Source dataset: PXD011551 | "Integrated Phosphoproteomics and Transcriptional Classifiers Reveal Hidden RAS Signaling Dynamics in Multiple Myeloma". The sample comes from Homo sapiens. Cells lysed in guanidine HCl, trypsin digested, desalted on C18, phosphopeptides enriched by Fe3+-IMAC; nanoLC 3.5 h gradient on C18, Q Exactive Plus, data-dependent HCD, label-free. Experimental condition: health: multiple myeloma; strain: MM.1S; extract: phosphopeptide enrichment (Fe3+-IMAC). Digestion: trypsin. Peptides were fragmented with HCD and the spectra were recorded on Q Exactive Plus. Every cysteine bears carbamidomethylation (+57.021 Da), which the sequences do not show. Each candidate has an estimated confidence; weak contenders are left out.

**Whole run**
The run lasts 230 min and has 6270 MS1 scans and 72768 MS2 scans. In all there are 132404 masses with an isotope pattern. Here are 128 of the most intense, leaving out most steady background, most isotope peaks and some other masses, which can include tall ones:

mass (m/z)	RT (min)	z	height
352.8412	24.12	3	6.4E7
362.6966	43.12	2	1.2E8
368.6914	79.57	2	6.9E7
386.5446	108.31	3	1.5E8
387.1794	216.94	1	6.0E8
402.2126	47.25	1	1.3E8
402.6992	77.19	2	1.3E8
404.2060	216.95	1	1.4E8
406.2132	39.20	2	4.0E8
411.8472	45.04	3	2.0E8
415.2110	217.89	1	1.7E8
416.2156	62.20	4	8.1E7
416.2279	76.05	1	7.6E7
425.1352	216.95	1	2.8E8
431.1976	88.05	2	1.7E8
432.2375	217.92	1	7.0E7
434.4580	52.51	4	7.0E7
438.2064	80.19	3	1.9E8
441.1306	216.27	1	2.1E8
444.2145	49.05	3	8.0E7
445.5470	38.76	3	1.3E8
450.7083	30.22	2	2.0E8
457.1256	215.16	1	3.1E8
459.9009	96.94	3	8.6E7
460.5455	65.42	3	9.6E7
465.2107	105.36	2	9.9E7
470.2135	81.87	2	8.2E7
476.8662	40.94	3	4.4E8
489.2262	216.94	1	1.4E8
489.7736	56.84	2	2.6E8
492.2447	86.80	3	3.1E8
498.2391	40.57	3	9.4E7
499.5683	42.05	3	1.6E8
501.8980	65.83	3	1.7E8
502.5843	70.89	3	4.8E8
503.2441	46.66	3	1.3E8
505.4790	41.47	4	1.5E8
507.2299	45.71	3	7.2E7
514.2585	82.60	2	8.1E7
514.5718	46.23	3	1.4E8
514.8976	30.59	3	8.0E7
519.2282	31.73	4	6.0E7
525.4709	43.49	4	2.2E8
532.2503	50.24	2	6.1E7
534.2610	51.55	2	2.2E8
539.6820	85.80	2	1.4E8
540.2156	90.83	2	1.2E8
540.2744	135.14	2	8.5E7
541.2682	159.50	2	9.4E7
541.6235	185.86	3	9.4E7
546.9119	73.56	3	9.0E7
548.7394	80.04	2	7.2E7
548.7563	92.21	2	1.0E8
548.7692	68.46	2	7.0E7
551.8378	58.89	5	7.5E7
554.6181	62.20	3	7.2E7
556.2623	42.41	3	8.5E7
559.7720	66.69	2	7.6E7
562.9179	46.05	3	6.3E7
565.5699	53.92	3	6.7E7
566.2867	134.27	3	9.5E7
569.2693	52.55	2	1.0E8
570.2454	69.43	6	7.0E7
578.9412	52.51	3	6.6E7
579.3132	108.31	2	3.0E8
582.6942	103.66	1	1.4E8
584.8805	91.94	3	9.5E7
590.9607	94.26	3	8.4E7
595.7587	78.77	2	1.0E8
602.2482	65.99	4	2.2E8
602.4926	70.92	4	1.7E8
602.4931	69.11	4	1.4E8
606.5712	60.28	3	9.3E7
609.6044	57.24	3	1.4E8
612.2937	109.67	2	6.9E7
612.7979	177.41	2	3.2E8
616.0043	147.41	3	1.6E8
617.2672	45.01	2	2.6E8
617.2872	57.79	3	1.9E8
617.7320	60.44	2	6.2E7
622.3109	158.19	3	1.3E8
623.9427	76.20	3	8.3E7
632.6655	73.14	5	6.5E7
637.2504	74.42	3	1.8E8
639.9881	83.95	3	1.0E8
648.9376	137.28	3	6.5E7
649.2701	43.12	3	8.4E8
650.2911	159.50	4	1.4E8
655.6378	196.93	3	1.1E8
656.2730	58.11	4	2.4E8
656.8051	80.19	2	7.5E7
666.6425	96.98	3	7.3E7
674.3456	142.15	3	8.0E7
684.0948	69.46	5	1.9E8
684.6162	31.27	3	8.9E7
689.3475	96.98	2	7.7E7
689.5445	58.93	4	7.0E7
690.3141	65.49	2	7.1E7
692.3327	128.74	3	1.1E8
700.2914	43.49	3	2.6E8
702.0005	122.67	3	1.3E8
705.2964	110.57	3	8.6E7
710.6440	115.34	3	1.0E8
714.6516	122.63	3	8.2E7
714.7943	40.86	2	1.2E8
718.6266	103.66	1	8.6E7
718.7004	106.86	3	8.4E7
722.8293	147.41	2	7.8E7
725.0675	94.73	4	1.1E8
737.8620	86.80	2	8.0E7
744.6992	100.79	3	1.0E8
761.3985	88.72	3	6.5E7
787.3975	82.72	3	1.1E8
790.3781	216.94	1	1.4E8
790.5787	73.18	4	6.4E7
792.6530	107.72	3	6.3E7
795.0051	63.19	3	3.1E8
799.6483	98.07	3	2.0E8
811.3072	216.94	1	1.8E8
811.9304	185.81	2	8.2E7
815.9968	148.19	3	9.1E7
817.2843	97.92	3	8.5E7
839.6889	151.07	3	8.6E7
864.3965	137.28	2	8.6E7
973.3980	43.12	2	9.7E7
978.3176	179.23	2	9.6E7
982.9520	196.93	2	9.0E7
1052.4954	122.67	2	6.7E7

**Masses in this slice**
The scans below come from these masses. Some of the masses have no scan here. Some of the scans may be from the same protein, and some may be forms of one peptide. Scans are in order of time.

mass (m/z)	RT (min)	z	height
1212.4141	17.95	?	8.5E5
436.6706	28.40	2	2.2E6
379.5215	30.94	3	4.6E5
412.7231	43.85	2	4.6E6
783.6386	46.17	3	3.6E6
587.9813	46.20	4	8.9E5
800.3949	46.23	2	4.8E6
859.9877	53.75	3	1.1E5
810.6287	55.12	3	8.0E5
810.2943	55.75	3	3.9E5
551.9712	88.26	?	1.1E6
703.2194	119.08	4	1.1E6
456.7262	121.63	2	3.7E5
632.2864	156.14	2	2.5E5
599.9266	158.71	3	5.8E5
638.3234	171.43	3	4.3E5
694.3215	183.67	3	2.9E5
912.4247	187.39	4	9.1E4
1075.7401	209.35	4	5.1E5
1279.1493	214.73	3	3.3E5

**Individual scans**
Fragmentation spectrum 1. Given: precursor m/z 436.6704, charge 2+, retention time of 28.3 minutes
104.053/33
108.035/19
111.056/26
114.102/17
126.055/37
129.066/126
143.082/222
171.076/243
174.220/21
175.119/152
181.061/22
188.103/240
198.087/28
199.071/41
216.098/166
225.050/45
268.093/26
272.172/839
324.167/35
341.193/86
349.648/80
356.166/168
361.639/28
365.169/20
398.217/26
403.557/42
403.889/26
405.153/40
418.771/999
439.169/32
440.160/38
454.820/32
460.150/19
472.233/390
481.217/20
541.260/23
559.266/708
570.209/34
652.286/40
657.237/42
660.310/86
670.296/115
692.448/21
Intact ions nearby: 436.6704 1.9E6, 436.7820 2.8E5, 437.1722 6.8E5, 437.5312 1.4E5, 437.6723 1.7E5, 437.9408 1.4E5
Best candidate: NTSMS(+79.97)PR
Chance of being right: 0.99
From: Ubiquitin-conjugating enzyme E2 J1 (UBE2J1, Q9Y385)
Matched peaks: 104.053 imm M; 175.119 y1; 188.103 a2; 198.087 b2-H2O; 199.071 b2-NH3; 216.098 b2; 272.172 y2; 341.193 y3-H3PO4; 439.169 y3; 472.233 y4-H3PO4; 559.266 y5-H3PO4; 570.209 y4; 657.237 y5; 660.310 y6-H3PO4

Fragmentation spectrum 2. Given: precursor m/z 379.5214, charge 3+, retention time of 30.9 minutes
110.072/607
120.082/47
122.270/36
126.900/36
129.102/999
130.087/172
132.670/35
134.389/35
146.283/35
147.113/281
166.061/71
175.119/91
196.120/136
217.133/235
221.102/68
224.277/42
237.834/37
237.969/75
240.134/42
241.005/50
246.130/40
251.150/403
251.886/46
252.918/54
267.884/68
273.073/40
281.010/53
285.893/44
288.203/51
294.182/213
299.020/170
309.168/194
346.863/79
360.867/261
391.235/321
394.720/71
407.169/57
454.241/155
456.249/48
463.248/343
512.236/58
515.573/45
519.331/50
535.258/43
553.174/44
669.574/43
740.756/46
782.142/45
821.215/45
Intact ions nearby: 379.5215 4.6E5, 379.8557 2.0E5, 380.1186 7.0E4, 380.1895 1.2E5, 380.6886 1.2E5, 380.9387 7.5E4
Best candidate: LHT(+79.97)GEKPFK
Chance of being right: 0.90
Close rivals: IHT(+79.97)GEKPFK - 0.05
Leucine and isoleucine cannot be told apart here.
From: Zinc finger protein Aiolos (IKZF3, Q9UKT9) (or a close relative)
Matched peaks for the first candidate: 110.072 imm H; 120.082 imm F; 129.102 y1-H2O; 130.087 y1-NH3; 147.113 y1; 196.120 y3++; 251.150 b2; 294.182 y2; 346.863 prec-H3PO4+++; 391.235 y3; 394.720 y7-H3PO4++; 463.248 y8-H3PO4++; 512.236 y8++; 519.331 y4

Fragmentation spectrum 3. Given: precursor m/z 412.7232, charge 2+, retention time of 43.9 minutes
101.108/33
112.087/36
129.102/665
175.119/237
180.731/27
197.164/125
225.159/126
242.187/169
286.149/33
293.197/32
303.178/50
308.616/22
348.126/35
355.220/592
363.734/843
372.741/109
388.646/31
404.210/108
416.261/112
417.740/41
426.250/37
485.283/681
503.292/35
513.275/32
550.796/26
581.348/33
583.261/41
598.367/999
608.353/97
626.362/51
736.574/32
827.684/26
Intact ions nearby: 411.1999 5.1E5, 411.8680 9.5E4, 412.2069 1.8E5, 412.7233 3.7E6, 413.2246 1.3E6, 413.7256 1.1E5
Best candidate: KLT(+79.97)GAVR
Chance of being right: 0.65
Close rivals: other - 0.35
From: UPF0688 protein C1orf174 (C1orf174, Q8IYL3), if the peptide is right
Matched peaks: 101.108 a1; 112.087 imm R-NH3; 175.119 y1; 225.159 b2-NH3; 242.187 b2; 363.734 prec-H3PO4++; 404.210 prec-NH3++; 485.283 y5-H3PO4; 583.261 y5; 598.367 y6-H3PO4

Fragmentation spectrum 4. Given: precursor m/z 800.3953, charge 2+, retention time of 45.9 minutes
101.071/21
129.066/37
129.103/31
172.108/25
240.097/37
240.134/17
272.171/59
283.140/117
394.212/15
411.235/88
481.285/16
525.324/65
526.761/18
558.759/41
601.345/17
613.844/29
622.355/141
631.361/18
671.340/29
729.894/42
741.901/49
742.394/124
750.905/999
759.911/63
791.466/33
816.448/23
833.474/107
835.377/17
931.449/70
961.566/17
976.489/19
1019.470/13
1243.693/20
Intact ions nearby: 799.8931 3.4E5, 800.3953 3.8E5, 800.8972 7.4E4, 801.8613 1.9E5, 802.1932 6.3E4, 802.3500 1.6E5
Best candidate: no confident match

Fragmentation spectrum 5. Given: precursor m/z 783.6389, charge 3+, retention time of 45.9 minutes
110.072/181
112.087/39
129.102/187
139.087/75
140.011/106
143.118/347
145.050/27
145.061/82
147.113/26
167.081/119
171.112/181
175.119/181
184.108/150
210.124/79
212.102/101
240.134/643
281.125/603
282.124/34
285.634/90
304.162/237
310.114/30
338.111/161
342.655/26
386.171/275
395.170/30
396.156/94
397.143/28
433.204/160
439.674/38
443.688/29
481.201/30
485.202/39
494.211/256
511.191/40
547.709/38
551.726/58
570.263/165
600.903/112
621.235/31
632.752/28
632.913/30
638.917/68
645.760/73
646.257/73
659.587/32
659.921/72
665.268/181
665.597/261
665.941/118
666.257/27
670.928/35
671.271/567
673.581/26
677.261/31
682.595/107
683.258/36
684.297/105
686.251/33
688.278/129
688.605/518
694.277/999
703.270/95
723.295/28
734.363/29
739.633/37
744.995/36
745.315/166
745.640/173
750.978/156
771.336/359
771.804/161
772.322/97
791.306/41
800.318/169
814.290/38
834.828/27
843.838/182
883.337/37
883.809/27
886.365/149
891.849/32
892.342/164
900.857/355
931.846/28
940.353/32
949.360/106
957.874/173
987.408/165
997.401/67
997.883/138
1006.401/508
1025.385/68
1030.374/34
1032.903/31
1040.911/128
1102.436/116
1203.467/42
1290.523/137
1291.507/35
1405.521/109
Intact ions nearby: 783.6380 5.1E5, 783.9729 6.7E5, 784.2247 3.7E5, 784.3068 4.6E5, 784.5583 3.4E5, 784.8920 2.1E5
Best candidate: GLS(+79.97)PNNSGHDSTDTDSNHEER
Chance of being right: 0.99
From: Zinc finger protein Aiolos (IKZF3, Q9UKT9)
Matched peaks: 110.072 imm H; 112.087 imm R-NH3; 143.118 a2; 145.061 internal-SG; 171.112 b2; 175.119 y1; 184.108 internal-PN-CO; 212.102 internal-PN; 240.134 b3-H3PO4; 285.634 y4++; 304.162 y2; 310.114 a3; 338.111 b3; 342.655 y5++; 386.171 y6++; 397.143 internal-SGHD; 433.204 y3; 443.688 y7++; 481.201 b10-H3PO4++; 485.202 y8-H2O++; 494.211 y8++; 551.726 y9++; 570.263 y4; 632.752 b13-H3PO4++; 645.760 y11++; 646.257 y11++ 13C; 671.271 y18+++; 684.297 y5; 694.277 y12-H2O++; 703.270 y12++; 750.978 prec-H3PO4+++; 771.336 y6; 771.804 y13++; 791.306 y14-H2O++; 800.318 y14++; 834.828 y15-H2O++; 843.838 y15++; 886.365 y7; 891.849 y16-H2O++; 892.342 y16-NH3++; 900.857 y16++; 949.360 y17-NH3++; 957.874 y17++; 987.408 y8; 997.401 y18-H2O++; 997.883 y18-NH3++; 1006.401 y18++; 1040.911 y19-H3PO4++; 1102.436 y9; 1203.467 y10; 1290.523 y11; 1405.521 y12

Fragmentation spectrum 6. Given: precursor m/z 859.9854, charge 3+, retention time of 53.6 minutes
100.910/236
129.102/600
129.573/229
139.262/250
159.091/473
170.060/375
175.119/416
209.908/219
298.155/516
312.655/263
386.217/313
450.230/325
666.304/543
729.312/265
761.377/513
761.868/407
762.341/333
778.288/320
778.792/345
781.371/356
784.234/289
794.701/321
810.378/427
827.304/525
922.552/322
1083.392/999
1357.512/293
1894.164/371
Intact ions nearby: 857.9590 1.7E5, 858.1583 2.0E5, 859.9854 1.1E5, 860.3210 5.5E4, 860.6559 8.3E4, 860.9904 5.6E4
Best candidate: WKAEGHSDDESDS(+79.97)EGSDSESTSR
Chance of being right: 0.30
Close rivals: WKAEGHSDDESDSEGS(+79.97)DSESTSR - 0.30; WKAEGHSDDES(+79.97)DSEGSDSESTSR - 0.15; WKAEGHS(+79.97)DDESDSEGSDSESTSR - 0.10
The doubt is over which residue is modified.
From: Serine/threonine-protein kinase 26 (STK26, Q9P289)
Matched peaks for the first candidate: 159.091 imm W; 175.119 y1; 298.155 b2-NH3; 386.217 b3; 450.230 y4; 666.304 y6; 778.288 b14-H3PO4++; 778.792 b14-H3PO4++ 13C; 1083.392 y21-H3PO4++; 1357.512 b12

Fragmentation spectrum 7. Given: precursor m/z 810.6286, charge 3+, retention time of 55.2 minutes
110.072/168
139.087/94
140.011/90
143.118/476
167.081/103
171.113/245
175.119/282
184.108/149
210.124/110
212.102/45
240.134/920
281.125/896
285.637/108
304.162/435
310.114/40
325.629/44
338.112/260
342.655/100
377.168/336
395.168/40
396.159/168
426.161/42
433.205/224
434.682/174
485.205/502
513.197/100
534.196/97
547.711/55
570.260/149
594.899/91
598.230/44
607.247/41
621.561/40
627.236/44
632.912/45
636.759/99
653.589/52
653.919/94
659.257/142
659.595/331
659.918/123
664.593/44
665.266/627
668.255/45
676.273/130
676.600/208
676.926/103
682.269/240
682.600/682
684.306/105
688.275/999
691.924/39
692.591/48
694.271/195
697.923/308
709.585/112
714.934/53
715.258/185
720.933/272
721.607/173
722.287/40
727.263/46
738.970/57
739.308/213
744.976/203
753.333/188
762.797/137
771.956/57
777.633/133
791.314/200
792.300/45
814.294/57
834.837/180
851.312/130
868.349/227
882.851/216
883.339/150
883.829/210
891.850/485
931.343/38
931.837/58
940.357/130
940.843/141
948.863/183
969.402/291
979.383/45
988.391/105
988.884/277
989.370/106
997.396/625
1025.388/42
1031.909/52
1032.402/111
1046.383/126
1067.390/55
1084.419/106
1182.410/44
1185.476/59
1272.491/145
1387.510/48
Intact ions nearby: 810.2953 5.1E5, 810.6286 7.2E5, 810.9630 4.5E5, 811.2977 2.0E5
Best candidate: GLS(+79.97)PNNSGHDSTDTDS(+79.97)NHEER as its M+1 isotope
Chance of being right: 0.99
From: Zinc finger protein Aiolos (IKZF3, Q9UKT9)
Matched peaks: 110.072 imm H; 143.118 a2; 171.113 b2; 175.119 y1; 184.108 internal-PN-CO; 212.102 internal-PN; 240.134 b3-H3PO4; 285.637 y4++; 304.162 y2; 310.114 a3; 338.112 b3; 342.655 y5++; 377.168 y6-H3PO4++; 426.161 y6++; 433.205 y3; 434.682 y7-H3PO4++; 485.205 y8-H3PO4++; 534.196 y8++; 570.260 y4; 636.759 y11-H3PO4++; 684.306 y5; 694.271 y12-H3PO4++; 697.923 y18+++; 753.333 y6-H3PO4; 762.797 y13-H3PO4++; 777.633 prec-H3PO4+++; 791.314 y14-H3PO4++; 834.837 y15-H3PO4++; 851.312 y6; 868.349 y7-H3PO4; 883.829 y15++; 891.850 y16-H3PO4++; 931.837 y16-H2O++; 940.843 y16++; 948.863 y17-H3PO4++; 969.402 y8-H3PO4; 997.396 y18-H3PO4++; 1046.383 y18++; 1067.390 y8; 1084.419 y9-H3PO4; 1182.410 y9; 1185.476 y10-H3PO4; 1272.491 y11-H3PO4; 1387.510 y12-H3PO4

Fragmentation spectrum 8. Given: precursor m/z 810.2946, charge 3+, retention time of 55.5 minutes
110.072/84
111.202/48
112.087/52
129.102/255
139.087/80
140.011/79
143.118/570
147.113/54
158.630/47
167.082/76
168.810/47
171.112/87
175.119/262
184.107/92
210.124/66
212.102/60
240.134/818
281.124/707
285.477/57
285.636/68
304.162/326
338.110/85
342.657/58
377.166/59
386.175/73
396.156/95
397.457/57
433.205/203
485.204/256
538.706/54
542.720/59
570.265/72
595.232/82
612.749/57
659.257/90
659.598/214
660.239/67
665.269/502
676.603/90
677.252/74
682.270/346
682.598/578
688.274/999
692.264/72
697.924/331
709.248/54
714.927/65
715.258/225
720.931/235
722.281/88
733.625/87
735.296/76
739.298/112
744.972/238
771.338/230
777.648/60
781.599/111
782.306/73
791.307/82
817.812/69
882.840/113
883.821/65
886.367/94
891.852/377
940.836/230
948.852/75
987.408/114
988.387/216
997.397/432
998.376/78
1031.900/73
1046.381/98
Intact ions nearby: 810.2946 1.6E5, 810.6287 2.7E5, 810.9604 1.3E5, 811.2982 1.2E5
Relative to scan 5, the neutral mass is about 79.97 Da heavier. Recurring here: scan 5's y2, y3, y4, y4++, y5++, y6, y6++ and y7. Moved by the same mass, divided by the ion's charge: that scan's y15++ to 883.821, y16++ to 940.836, y18++ to 1046.381, y18+++ to 697.924.
Best candidate: GLS(+79.97)PNNSGHDSTDT(+79.97)DSNHEER
Chance of being right: 0.55
Close rivals: GLS(+79.97)PNNSGHDS(+79.97)TDTDSNHEER - 0.20; GLS(+79.97)PNNSGHDST(+79.97)DTDSNHEER - 0.10; GLS(+79.97)PNNS(+79.97)GHDSTDTDSNHEER - 0.10
The doubt is over which residue is modified.
From: Zinc finger protein Aiolos (IKZF3, Q9UKT9)
Matched peaks for the first candidate: 110.072 imm H; 112.087 imm R-NH3; 143.118 a2; 171.112 b2; 175.119 y1; 240.134 b3-H3PO4; 285.636 y4++; 304.162 y2; 338.110 b3; 342.657 y5++; 377.166 y6-H2O++; 386.175 y6++; 433.205 y3; 485.204 y8-H3PO4++; 542.720 y9-H3PO4++; 570.265 y4; 697.924 y18+++; 771.338 y6; 791.307 y14-H3PO4++; 883.821 y15++; 886.367 y7; 891.852 y16-H3PO4++; 940.836 y16++; 997.397 y18-H3PO4++; 1046.381 y18++

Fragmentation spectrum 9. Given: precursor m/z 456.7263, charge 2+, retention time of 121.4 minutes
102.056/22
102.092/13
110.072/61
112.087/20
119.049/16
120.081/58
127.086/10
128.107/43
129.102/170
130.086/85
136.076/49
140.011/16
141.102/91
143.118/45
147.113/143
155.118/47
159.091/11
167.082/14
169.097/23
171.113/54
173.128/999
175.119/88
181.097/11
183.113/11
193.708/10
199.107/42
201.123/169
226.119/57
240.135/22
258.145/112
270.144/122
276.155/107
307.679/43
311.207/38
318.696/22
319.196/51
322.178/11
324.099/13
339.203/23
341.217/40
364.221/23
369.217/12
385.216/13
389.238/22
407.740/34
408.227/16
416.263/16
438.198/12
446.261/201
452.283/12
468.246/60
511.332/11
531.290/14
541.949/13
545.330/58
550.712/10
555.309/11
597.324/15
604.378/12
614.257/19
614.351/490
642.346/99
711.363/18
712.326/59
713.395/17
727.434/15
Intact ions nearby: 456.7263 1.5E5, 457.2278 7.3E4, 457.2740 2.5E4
Best candidate: SLS(+79.97)VGLEK
Chance of being right: 0.99
From: Centrobin (CNTROB, Q8N137)
Matched peaks: 102.056 imm E; 129.102 y1-H2O; 130.086 y1-NH3; 143.118 internal-GL-CO; 147.113 y1; 171.113 internal-GL; 173.128 a2; 183.113 b2-H2O; 201.123 b2; 258.145 y2-H2O; 270.144 b3-H3PO4; 276.155 y2; 307.679 y6-H3PO4++; 364.221 y7-H3PO4++; 369.217 b4-H3PO4; 389.238 y3; 407.740 prec-H3PO4++; 446.261 y4; 545.330 y5; 614.351 y6-H3PO4; 712.326 y6; 727.434 y7-H3PO4

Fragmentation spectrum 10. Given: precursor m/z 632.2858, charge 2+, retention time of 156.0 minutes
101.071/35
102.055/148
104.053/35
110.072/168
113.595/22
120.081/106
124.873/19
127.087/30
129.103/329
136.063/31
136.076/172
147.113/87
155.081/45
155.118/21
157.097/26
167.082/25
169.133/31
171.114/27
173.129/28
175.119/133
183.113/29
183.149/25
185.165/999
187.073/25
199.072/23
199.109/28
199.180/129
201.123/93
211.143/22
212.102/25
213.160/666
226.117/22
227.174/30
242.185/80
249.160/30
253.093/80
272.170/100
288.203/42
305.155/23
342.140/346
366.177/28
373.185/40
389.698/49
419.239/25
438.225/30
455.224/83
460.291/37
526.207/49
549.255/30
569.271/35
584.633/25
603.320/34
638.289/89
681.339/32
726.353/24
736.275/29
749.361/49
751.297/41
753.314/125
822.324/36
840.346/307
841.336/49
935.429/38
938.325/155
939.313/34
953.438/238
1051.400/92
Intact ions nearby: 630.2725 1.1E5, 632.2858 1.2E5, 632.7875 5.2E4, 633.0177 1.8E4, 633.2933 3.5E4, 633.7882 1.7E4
Best candidate: VLLSDS(+79.97)NLHDA
Chance of being right: 0.98
From: Anamorsin (CIAPIN1, Q6FI81)
Matched peaks: 110.072 imm H; 173.129 internal-LS-CO; 183.113 internal-LS-H2O; 185.165 a2; 187.073 y2-H2O; 199.180 internal-LL-CO; 201.123 internal-LS; 213.160 b2; 227.174 internal-LL; 253.093 internal-HD; 342.140 y3; 366.177 internal-LHD; 455.224 y4; 526.207 y9++; 569.271 y5; 638.289 y6-H3PO4; 736.275 y6; 753.314 y7-H3PO4; 840.346 y8-H3PO4; 938.325 y8; 953.438 y9-H3PO4; 1051.400 y9

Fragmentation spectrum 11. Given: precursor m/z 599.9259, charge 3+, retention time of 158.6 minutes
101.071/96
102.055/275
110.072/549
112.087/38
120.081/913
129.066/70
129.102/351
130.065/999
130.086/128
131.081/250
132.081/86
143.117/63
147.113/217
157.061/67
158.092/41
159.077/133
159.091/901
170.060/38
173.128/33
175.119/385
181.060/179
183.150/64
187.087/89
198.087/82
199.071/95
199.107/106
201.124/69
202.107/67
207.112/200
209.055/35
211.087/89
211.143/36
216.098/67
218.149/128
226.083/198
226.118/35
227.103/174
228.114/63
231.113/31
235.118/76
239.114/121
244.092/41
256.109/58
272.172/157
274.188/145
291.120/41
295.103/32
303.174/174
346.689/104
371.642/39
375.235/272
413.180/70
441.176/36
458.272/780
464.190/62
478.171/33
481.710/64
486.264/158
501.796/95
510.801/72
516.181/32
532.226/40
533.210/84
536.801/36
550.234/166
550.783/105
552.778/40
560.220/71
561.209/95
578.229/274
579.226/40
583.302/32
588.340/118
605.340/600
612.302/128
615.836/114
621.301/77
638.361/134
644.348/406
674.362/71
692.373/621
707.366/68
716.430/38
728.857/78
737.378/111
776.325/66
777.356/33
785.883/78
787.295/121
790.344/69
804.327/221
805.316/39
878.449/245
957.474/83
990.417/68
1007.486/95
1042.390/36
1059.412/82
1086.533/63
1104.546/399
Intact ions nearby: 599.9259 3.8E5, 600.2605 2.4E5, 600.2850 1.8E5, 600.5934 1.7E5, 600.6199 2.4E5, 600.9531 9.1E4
Best candidate: ENNTHPEWSFT(+79.97)TVR
Chance of being right: 0.98
From: Serine/threonine-protein kinase 26 (STK26, Q9P289)
Matched peaks: 102.055 a1; 110.072 imm H; 112.087 imm R-NH3; 120.081 imm F; 158.092 y1-NH3; 159.091 imm W; 173.128 internal-TV-CO; 175.119 y1; 199.107 internal-PE-CO; 201.124 internal-TV; 216.098 a2; 226.083 b2-H2O; 227.103 internal-PE; 235.118 internal-HP; 239.114 internal-TH; 244.092 b2; 274.188 y2; 303.174 y5-H3PO4++; 346.689 y6-H3PO4++; 375.235 y3; 413.180 internal-PEW; 441.176 b4-H2O; 458.272 y4-H3PO4; 552.778 y9-H3PO4++; 578.229 b5-H2O; 605.340 y5-H3PO4; 621.301 y10-H3PO4++; 692.373 y6-H3PO4; 728.857 y12-H3PO4++; 785.883 y13-H3PO4++; 790.344 y6; 804.327 b7-H2O; 805.316 b7-NH3; 878.449 y7-H3PO4; 990.417 b8-H2O; 1007.486 y8-H3PO4; 1104.546 y9-H3PO4

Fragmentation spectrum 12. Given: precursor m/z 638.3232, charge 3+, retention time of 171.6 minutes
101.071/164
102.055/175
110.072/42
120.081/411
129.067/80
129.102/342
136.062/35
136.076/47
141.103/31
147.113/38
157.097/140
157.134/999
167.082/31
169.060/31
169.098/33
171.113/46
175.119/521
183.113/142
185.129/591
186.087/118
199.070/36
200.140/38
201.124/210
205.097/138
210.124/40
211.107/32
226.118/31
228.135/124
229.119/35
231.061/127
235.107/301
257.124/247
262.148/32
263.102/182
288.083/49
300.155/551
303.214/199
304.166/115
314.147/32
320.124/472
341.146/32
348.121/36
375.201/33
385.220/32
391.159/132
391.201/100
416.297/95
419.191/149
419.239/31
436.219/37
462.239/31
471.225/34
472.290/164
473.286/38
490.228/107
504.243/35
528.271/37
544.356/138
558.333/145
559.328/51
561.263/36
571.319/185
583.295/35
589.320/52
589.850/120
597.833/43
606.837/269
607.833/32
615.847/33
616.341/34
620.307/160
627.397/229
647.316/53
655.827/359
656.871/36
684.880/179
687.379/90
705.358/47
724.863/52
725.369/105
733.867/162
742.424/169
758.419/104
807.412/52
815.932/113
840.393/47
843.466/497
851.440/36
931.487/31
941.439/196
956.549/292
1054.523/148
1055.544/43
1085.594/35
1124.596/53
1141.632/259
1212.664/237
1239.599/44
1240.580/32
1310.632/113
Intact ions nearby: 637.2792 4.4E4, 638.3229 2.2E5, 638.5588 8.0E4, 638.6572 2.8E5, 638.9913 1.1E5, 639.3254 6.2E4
Best candidate: LADFGVAGQLTDT(+79.97)QIKR
Chance of being right: 0.99
From: Serine/threonine-protein kinase 26 (STK26, Q9P289) (or a close relative)
Matched peaks: 101.071 imm Q; 120.081 imm F; 129.067 internal-AG; 129.102 internal-GV-CO; 157.097 internal-GV; 157.134 a2; 171.113 internal-VA; 175.119 y1; 185.129 b2; 186.087 internal-GQ; 200.140 y3-NH3++; 205.097 internal-FG; 228.135 internal-GVA; 235.107 internal-DF-CO; 257.124 internal-AGQ; 263.102 internal-DF; 300.155 b3; 303.214 y2; 304.166 internal-FGV; 320.124 internal-DFG; 375.201 internal-FGVA; 391.159 internal-ADFG; 416.297 y3; 419.191 internal-DFGV; 471.225 y7++; 504.243 b5; 544.356 y4; 571.319 y10-H3PO4++; 606.837 y11-H3PO4++; 620.307 y10++; 627.397 y5-H3PO4; 647.316 y11-NH3++; 655.827 y11++; 684.880 y13-H3PO4++; 705.358 y12++; 724.863 y13-H2O++; 725.369 y5; 733.867 y13++; 742.424 y6-H3PO4; 758.419 y14-H3PO4++; 807.412 y14++; 815.932 y15-H3PO4++; 840.393 y6; 843.466 y7-H3PO4; 851.440 y16-H3PO4++; 941.439 y7; 956.549 y8-H3PO4; 1054.523 y8; 1055.544 b11-H2O; 1141.632 y10-H3PO4; 1212.664 y11-H3PO4; 1239.599 y10; 1310.632 y11

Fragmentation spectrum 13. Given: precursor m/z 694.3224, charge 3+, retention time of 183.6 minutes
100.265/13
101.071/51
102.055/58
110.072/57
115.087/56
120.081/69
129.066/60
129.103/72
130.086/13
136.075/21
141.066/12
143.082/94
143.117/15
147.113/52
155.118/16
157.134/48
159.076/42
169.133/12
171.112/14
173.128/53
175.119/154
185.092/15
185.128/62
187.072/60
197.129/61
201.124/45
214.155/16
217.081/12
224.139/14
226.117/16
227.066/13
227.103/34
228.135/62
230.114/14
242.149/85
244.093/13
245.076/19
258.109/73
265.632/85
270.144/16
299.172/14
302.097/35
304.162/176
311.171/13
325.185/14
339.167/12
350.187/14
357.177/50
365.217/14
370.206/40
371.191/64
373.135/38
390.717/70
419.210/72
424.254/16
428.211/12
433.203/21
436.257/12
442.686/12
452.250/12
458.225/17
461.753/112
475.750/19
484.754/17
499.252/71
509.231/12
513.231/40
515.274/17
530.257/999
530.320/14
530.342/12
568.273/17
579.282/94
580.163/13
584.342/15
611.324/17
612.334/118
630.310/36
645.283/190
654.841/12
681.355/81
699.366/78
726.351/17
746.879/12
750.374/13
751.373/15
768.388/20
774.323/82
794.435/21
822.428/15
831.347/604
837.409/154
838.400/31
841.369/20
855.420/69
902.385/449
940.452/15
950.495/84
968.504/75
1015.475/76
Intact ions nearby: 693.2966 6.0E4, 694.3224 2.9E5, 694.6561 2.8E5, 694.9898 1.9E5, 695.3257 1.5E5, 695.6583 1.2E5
Best candidate: AAVQELSSS(+79.97)ILAGEDPEER
Chance of being right: 0.50
Close rivals: AAVQELSS(+79.97)SILAGEDPEER - 0.45
The doubt is over which residue is modified.
From: Presenilin-1 (PSEN1, P49768)
Matched peaks for the first candidate: 101.071 imm Q; 102.055 imm E; 115.087 a2; 129.066 internal-AG; 143.082 b2; 143.117 internal-AV-CO; 157.134 internal-LA-CO; 159.076 internal-GE-CO; 171.112 internal-AV; 173.128 internal-LS-CO; 175.119 y1; 185.128 internal-LA; 187.072 internal-GE; 201.124 internal-LS; 214.155 a3; 217.081 internal-ED-CO; 224.139 b3-H2O; 227.066 internal-ED-H2O; 227.103 internal-PE; 228.135 internal-VQ; 230.114 internal-QE-CO; 242.149 b3; 245.076 internal-ED; 258.109 internal-QE; 265.632 y4++; 299.172 internal-AVQ; 302.097 internal-GED; 304.162 y2; 339.167 internal-VQE-H2O; 357.177 internal-VQE; 370.206 b4; 371.191 internal-QEL; 373.135 internal-AGED; 428.211 internal-AVQE; 433.203 y3; 442.686 y8-H2O++; 458.225 internal-QELS; 499.252 b5; 513.231 y4-NH3; 530.257 y4; 584.342 a6; 612.334 b6; 645.283 y5; 681.355 b7-H2O; 699.366 b7; 768.388 b8-H2O; 774.323 y6; 831.347 y7; 855.420 b9-H3PO4; 902.385 y8; 968.504 b10-H3PO4; 1015.475 y9

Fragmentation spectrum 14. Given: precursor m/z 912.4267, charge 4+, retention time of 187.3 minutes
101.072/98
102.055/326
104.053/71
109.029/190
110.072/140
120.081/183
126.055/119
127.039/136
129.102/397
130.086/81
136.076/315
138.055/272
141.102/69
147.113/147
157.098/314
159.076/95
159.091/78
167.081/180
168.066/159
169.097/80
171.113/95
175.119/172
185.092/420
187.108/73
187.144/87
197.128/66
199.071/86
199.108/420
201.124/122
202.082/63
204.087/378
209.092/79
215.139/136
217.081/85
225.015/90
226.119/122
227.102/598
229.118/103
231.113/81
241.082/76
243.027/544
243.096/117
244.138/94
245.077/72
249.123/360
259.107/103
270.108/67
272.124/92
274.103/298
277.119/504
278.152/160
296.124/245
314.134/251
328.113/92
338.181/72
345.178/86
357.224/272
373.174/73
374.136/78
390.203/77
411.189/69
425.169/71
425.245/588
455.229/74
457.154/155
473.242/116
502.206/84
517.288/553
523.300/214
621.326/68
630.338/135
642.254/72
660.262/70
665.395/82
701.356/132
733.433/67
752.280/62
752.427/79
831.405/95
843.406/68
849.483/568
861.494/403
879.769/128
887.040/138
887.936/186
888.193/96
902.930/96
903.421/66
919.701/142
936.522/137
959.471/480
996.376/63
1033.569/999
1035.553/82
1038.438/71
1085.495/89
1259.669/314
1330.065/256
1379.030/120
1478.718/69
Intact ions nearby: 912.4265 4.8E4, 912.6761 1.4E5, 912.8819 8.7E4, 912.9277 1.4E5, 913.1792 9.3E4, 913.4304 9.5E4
Best candidate: SRIPS(+79.97)PLQPEM(+15.99)QGTPDDEPSEPEPSPSTLIYR
Chance of being right: 0.90
From: Protein lin-37 homolog (LIN37, Q96GY3)
Matched peaks: 101.072 imm Q; 102.055 imm E; 104.053 imm M; 136.076 imm Y; 175.119 y1; 244.138 b2; 272.124 internal-SPS; 296.124 internal-TPD-H2O; 314.134 internal-TPD; 328.113 internal-PDD; 338.181 y2; 357.224 b3; 373.174 internal-SPST; 374.136 internal-PEM(+15.99); 411.189 internal-PSEP; 425.245 y7++; 457.154 internal-PDDE; 517.288 y9++; 523.300 b5-H3PO4; 621.326 y11-H2O++; 630.338 y11++; 660.262 internal-PEM(+15.99)QGT; 665.395 y5; 733.433 b7-H3PO4; 752.427 y6; 831.405 b7; 849.483 y7; 861.494 b8-H3PO4; 887.936 prec-H3PO4++++; 888.193 prec-H3PO4++++ 13C; 936.522 y8; 959.471 b8; 1033.569 y9; 1085.495 y20-NH3++; 1259.669 y11

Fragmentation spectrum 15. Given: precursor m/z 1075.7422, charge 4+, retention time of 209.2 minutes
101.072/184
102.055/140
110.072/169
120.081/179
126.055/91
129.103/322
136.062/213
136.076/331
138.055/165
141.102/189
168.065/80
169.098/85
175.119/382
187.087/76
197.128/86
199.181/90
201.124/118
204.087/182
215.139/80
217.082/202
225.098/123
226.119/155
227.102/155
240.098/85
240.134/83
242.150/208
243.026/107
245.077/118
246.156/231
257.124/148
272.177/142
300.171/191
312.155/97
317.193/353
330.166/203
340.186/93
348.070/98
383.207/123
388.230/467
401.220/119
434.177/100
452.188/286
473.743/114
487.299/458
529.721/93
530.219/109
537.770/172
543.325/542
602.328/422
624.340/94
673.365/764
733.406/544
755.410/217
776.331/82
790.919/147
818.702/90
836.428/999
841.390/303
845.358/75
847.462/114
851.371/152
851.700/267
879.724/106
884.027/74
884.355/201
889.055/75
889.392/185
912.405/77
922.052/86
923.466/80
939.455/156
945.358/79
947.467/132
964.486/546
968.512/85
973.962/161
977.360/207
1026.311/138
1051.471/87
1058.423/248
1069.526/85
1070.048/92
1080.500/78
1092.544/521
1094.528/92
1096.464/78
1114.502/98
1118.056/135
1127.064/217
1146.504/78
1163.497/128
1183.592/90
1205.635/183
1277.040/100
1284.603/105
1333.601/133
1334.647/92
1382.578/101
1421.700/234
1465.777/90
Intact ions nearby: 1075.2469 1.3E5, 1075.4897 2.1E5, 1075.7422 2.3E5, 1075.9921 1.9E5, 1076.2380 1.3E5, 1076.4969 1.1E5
Best candidate: LWTLS(+79.97)ANDM(+15.99)EDDSMDLIDSDELLDPEDLKKPDPASLR as its M+1 isotope
Chance of being right: 0.35
Close rivals: LWTLS(+79.97)ANDMEDDSM(+15.99)DLIDSDELLDPEDLKKPDPASLR as its M+1 isotope - 0.30; LWTLSANDM(+15.99)EDDS(+79.97)MDLIDSDELLDPEDLKKPDPASLR as its M+1 isotope - 0.20; other - 0.15
The doubt is over which residue is modified.
From: Anamorsin (CIAPIN1, Q6FI81)
Matched peaks for the first candidate: 102.055 imm E; 175.119 y1; 272.177 a2; 300.171 b2; 383.207 b3-H2O; 401.220 b3; 543.325 y5; 733.406 y13++; 755.410 y7; 790.919 y14++; 847.462 y15++; 968.512 y17++; 1118.056 y20-H2O++; 1127.064 y20++

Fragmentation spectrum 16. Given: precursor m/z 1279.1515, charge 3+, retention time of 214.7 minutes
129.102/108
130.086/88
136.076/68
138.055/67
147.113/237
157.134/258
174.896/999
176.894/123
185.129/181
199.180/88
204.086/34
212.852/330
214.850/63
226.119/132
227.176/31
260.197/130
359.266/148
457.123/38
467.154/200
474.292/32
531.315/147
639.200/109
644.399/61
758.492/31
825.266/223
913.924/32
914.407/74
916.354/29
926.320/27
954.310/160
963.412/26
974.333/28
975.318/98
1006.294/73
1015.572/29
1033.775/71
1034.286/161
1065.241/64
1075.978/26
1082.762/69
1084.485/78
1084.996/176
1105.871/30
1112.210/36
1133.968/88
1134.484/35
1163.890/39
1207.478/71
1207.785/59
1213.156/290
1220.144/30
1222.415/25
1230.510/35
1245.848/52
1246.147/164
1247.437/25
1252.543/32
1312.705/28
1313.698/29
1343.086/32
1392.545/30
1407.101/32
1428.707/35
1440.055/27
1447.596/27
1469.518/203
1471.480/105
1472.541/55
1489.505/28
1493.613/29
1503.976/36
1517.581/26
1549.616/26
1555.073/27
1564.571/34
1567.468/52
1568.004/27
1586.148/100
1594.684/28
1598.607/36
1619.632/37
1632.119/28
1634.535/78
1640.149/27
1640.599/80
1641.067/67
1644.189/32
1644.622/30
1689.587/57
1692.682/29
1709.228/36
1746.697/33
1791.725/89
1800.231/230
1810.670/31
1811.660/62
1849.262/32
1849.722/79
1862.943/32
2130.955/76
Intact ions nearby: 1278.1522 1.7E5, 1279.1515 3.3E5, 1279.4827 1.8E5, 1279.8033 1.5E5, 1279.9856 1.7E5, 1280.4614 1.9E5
Best candidate: none found

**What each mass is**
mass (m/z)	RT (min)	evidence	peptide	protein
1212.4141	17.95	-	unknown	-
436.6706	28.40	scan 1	NTSMS(+79.97)PR	UBE2J1
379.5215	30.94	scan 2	LHT(+79.97)GEKPFK	IKZF3 (or a close relative)
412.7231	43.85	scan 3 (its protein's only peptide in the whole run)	KLT(+79.97)GAVR (uncertain)	C1orf174, if the peptide is right (rests on one peptide)
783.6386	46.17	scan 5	GLS(+79.97)PNNSGHDSTDTDSNHEER	IKZF3
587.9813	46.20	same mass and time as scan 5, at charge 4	GLS(+79.97)PNNSGHDSTDTDSNHEER	IKZF3
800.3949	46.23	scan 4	unknown	-
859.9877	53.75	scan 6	WKAEGHSDDESDS(+79.97)EGSDSESTSR (site uncertain)	STK26
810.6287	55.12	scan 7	GLS(+79.97)PNNSGHDSTDTDS(+79.97)NHEER as its M+1 isotope	IKZF3
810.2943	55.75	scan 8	GLS(+79.97)PNNSGHDSTDT(+79.97)DSNHEER (site uncertain)	IKZF3
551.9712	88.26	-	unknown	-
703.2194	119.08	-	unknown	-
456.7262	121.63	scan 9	SLS(+79.97)VGLEK	CNTROB
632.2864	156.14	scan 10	VLLSDS(+79.97)NLHDA	CIAPIN1
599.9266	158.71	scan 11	ENNTHPEWSFT(+79.97)TVR	STK26
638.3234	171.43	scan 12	LADFGVAGQLTDT(+79.97)QIKR	STK26 (or a close relative)
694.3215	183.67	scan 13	AAVQELSSS(+79.97)ILAGEDPEER (site uncertain)	PSEN1
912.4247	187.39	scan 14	SRIPS(+79.97)PLQPEM(+15.99)QGTPDDEPSEPEPSPSTLIYR	LIN37
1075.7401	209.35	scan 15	LWTLS(+79.97)ANDM(+15.99)EDDSMDLIDSDELLDPEDLKKPDPASLR as its M+1 isotope (site uncertain)	CIAPIN1
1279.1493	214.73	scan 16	unknown	-

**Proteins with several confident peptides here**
- Scans 2, 5, 7 and 8: 2 peptides of Zinc finger protein Aiolos (IKZF3, Q9UKT9). These scans cover residues 167-175 and 376-396 of its 509 residues. 1 of the peptides could also come from a close relative.
- Scans 6, 11 and 12: 3 peptides of Serine/threonine-protein kinase 26 (STK26, Q9P289). These scans cover residues 160-176 and 294-330 of its 416 residues. 1 of the peptides could also come from a close relative.
- Scans 10 and 15: 2 peptides of Anamorsin (CIAPIN1, Q6FI81). These scans cover residues 197-233 and 302-312 of its 312 residues.